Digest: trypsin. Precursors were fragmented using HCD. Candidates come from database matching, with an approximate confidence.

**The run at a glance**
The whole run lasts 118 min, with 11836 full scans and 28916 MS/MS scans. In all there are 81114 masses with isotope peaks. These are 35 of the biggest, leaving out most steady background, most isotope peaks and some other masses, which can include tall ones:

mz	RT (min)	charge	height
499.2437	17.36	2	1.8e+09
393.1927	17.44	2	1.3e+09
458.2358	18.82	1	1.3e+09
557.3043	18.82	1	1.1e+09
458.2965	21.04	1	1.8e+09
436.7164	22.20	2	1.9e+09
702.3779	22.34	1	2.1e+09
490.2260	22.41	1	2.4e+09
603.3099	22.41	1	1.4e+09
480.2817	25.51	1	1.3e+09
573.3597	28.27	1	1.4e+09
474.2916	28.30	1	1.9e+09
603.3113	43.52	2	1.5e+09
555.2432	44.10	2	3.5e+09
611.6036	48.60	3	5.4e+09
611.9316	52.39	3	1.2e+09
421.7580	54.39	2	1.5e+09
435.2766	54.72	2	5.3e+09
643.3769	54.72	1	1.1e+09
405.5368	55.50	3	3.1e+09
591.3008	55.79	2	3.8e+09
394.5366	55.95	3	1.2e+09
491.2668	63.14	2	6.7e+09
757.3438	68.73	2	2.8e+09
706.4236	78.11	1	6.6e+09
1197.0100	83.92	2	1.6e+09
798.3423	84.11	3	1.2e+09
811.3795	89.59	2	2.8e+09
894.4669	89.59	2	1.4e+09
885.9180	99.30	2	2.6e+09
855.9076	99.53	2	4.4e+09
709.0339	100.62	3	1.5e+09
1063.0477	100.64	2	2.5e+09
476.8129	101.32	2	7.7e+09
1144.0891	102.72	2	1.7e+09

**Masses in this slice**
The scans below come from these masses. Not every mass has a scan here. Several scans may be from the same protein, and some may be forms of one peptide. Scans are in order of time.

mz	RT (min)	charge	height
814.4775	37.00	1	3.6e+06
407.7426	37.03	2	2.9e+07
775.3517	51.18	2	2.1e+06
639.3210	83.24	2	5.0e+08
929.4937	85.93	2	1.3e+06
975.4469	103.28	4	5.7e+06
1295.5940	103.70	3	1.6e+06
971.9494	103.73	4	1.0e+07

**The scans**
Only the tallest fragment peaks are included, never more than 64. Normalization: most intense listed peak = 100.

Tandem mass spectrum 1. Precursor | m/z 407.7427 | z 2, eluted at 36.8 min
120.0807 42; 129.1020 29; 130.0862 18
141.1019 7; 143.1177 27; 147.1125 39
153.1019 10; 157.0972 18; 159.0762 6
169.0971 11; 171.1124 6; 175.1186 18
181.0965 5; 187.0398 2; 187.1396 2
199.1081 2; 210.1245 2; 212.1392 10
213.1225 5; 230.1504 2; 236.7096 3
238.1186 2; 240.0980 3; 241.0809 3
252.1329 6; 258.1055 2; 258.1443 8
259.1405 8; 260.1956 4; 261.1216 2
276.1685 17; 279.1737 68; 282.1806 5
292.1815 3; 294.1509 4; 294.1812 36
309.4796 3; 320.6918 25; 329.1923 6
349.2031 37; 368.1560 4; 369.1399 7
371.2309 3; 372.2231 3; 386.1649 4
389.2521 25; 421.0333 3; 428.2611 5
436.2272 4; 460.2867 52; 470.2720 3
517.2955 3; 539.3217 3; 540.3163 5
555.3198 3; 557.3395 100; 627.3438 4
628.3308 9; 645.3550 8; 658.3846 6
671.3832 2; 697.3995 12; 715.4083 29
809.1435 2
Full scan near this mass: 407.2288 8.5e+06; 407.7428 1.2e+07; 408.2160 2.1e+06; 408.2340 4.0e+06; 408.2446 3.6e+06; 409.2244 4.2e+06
Matched peaks: 175.1186 y1; 276.1685 y2; 389.2521 y3; 460.2867 y4; 557.3395 y5; 279.1737 y5^2+; 171.1124 b2; 258.1443 b3; 539.3217 b6; 259.1405 y2-NH3; 372.2231 y3-NH3; 540.3163 y5-NH3; 627.3438 y6-NH3; 153.1019 b2-H2O; 143.1177 a2; 230.1504 a3; 141.1019 int. PA-CO; 169.0971 int. PA; 282.1806 int. PAI
Peptide call: IGSPAITR 99%

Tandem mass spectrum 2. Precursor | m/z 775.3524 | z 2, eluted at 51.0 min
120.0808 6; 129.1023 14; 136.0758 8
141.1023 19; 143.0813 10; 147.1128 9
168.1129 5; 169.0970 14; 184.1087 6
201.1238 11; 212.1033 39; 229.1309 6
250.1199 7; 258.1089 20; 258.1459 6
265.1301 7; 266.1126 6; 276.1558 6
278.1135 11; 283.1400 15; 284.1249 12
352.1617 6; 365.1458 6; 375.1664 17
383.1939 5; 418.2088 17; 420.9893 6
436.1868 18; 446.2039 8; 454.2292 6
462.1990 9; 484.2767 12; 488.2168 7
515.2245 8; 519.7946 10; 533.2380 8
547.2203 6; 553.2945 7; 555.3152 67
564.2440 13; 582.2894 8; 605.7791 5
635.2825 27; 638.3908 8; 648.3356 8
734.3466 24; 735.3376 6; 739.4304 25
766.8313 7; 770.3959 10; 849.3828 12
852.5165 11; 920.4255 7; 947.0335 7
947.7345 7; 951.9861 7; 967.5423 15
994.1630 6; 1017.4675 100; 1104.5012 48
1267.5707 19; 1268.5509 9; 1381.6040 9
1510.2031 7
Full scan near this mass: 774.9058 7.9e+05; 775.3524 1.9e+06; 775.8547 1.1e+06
Matched peaks: 147.1128 y1; 276.1558 y2; 436.1868 y3; 564.2440 y4; 635.2825 y5; 734.3466 y6; 849.3828 y7; 920.4255 y8; 1017.4675 y9; 1104.5012 y10; 1267.5707 y11; 1381.6040 y12; 169.0970 b2; 283.1400 b3; 446.2039 b4; 533.2380 b5; 129.1023 y1-H2O; 258.1459 y2-H2O; 547.2203 y4-NH3; 265.1301 b3-H2O; 266.1126 b3-NH3; 515.2245 b5-H2O; 141.1023 a2; 418.2088 a4; 766.8313 parent-NH3^2+; 184.1087 int. PN-CO; 212.1033 int. PN; 250.1199 int. NY-CO; 278.1135 int. NY; 284.1249 int. PAD; 365.1458 int. NYS; 375.1664 int. PNY; 383.1939 int. PADV; 454.2292 int. PADVA; 462.1990 int. PNYS; 582.2894 int. PADVAQ; 136.0758 immonium Y
Peptide call: APNYSPADVAQC[Carbamidomethyl]EK 99%

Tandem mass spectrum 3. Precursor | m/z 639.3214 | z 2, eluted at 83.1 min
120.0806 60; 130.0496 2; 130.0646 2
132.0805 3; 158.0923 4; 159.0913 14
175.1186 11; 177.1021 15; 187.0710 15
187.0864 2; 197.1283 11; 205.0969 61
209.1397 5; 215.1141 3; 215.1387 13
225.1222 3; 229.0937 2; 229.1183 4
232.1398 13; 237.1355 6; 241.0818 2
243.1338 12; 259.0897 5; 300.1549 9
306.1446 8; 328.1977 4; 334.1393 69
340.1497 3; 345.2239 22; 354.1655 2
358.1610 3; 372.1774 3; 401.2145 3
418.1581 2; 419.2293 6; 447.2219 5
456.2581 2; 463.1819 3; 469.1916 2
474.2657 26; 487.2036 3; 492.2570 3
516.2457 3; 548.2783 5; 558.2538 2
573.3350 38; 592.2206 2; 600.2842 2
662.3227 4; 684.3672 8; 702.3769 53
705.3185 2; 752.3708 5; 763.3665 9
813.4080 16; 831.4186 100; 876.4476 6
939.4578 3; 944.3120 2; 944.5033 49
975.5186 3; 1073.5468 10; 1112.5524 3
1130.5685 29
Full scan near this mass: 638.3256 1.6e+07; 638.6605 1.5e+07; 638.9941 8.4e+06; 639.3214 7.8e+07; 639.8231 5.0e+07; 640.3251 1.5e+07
Matched peaks: no ion series assigned
Peptide call: not identified

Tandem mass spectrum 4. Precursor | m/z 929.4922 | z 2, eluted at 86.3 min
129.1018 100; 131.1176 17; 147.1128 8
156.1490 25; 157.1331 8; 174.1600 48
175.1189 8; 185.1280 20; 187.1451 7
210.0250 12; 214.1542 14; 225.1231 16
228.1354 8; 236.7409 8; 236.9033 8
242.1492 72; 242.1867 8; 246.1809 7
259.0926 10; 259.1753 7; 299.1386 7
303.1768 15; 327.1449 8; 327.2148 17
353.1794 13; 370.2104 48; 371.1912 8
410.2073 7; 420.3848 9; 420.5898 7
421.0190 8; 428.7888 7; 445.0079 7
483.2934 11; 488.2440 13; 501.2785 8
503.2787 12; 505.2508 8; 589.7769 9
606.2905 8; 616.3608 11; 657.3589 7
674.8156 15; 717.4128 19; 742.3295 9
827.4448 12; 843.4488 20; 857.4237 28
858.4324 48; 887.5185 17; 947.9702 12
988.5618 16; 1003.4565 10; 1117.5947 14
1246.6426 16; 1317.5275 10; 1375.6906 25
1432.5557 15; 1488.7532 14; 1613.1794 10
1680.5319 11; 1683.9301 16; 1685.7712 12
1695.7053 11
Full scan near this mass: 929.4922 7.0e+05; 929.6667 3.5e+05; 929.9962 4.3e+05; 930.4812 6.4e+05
Matched peaks: 147.1128 y1; 246.1809 y2; 503.2787 y4; 616.3608 y5; 717.4128 y6; 887.5185 y8; 988.5618 y9; 1117.5947 y10; 1246.6426 y11; 1375.6906 y12; 1488.7532 y13; 242.1492 b2; 370.2104 b3; 483.2934 b4; 129.1018 y1-H2O; 225.1231 b2-NH3; 353.1794 b3-NH3; 214.1542 a2; 371.1912 int. QIE
Peptide call: LQQIEEETGLTIEQVK 99%

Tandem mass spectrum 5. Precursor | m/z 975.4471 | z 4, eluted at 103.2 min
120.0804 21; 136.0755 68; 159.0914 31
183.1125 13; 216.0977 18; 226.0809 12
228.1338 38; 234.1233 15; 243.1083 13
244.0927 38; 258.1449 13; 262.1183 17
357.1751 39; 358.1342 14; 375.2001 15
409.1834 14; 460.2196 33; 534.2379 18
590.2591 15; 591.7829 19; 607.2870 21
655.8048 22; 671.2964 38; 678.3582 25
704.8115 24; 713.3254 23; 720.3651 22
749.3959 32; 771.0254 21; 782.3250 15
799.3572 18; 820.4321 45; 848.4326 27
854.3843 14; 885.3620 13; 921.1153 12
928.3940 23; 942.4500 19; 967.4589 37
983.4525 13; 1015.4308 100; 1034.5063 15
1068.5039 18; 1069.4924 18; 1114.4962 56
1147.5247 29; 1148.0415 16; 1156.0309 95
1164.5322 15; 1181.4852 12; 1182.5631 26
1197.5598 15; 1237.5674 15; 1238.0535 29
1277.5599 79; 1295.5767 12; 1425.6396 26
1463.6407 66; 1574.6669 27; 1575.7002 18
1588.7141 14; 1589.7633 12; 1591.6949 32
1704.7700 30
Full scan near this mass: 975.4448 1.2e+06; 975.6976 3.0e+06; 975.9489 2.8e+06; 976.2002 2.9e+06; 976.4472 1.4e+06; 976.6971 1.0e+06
Matched peaks: no ion series assigned
Peptide call: no peptide assigned

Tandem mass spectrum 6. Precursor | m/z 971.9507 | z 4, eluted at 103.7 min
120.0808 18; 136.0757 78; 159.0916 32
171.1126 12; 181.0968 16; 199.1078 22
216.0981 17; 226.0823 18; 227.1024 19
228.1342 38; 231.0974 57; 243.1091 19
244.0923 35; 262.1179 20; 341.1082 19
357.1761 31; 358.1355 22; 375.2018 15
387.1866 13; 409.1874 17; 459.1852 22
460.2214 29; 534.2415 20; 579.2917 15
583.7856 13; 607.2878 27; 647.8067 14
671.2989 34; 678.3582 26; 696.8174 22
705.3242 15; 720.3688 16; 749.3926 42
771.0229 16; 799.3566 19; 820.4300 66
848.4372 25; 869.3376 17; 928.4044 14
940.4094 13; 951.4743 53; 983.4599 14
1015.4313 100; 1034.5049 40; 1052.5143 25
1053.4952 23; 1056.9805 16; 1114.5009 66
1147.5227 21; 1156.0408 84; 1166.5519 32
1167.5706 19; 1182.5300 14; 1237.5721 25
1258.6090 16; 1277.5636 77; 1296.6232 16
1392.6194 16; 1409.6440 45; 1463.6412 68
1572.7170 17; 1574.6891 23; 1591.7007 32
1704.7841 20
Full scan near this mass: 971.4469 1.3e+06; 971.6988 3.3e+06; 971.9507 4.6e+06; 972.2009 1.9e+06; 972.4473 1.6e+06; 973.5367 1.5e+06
Matched peaks: 534.2415 y4; 1015.4313 y8; 1114.5009 y9; 1277.5636 y10; 1463.6412 y11; 1591.7007 y12; 1704.7841 y13; 983.4599 y15^2+; 1056.9805 y16^2+; 1156.0408 y18^2+; 771.0229 y18^3+; 1237.5721 y19^2+; 228.1342 b2; 357.1761 b3; 678.3582 b6; 749.3926 b7; 375.2018 b7^2+; 820.4300 b8; 951.4743 b9; 1052.5143 b10; 1166.5519 b11; 583.7856 b11^2+; 647.8067 b12^2+; 1409.6440 b13; 705.3242 b13^2+; 1572.7170 b14; 387.1866 y3-H2O; 1574.6891 y12-NH3; 1147.5227 y18-NH3^2+; 1034.5049 b10-H2O; 1392.6194 b13-NH3; 696.8174 b13-NH3^2+; 171.1126 int. VA; 181.0968 int. PT-H2O; 199.1078 int. PT; 216.0981 int. TN; 226.0823 int. NE-H2O; 243.1091 int. NQ; 244.0923 int. NE; 262.1179 int. FN; 358.1355 int. NQD; 409.1874 int. FNF; 459.1852 int. TNQD; 460.2214 int. PTFN; 607.2878 int. PTFNF; 720.3688 int. PTFNFL; 120.0808 immonium F; 136.0757 immonium Y; 159.0916 immonium W
Peptide call: INELAHAAMTNQDYPTFNFLQWYVAEQH[Oxidation]EEEK via the M+2 peak 85% / INELAHAAMTNQDYPTFNFLQW[Oxidation]YVAEQHEEEK via the M+2 peak 10%

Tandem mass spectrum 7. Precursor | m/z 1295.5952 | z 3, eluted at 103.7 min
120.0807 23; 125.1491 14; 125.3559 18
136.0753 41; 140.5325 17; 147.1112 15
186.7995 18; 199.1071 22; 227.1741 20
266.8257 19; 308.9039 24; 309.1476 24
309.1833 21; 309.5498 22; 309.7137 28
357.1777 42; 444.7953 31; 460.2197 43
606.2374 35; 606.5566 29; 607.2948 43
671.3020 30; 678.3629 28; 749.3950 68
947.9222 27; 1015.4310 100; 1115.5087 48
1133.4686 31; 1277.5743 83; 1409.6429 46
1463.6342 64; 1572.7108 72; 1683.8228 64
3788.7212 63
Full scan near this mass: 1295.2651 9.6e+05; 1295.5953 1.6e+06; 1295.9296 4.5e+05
Matched peaks: 147.1112 y1; 1015.4310 y8; 1277.5743 y10; 1463.6342 y11; 357.1777 b3; 678.3629 b6; 749.3950 b7; 1409.6429 b13; 1572.7108 b14; 199.1071 int. PT; 460.2197 int. PTFN; 120.0807 immonium F; 136.0753 immonium Y
Peptide call: INELAHAAMTNQDYPTFNFLQWYVAEQH[Oxidation]EEEK via the M+2 peak 75% / INELAHAAMTNQDYPTFNFLQW[Oxidation]YVAEQHEEEK via the M+2 peak 10%

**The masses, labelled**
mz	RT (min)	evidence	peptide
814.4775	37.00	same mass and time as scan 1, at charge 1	IGSPAITR
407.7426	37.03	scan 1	IGSPAITR
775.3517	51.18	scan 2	APNYSPADVAQC[Carbamidomethyl]EK
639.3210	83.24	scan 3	unknown
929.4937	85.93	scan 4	LQQIEEETGLTIEQVK
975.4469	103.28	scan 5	unknown
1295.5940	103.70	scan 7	INELAHAAMTNQDYPTFNFLQWYVAEQH[Oxidation]EEEK via the M+2 peak (site uncertain)
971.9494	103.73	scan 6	INELAHAAMTNQDYPTFNFLQWYVAEQH[Oxidation]EEEK via the M+2 peak (site uncertain)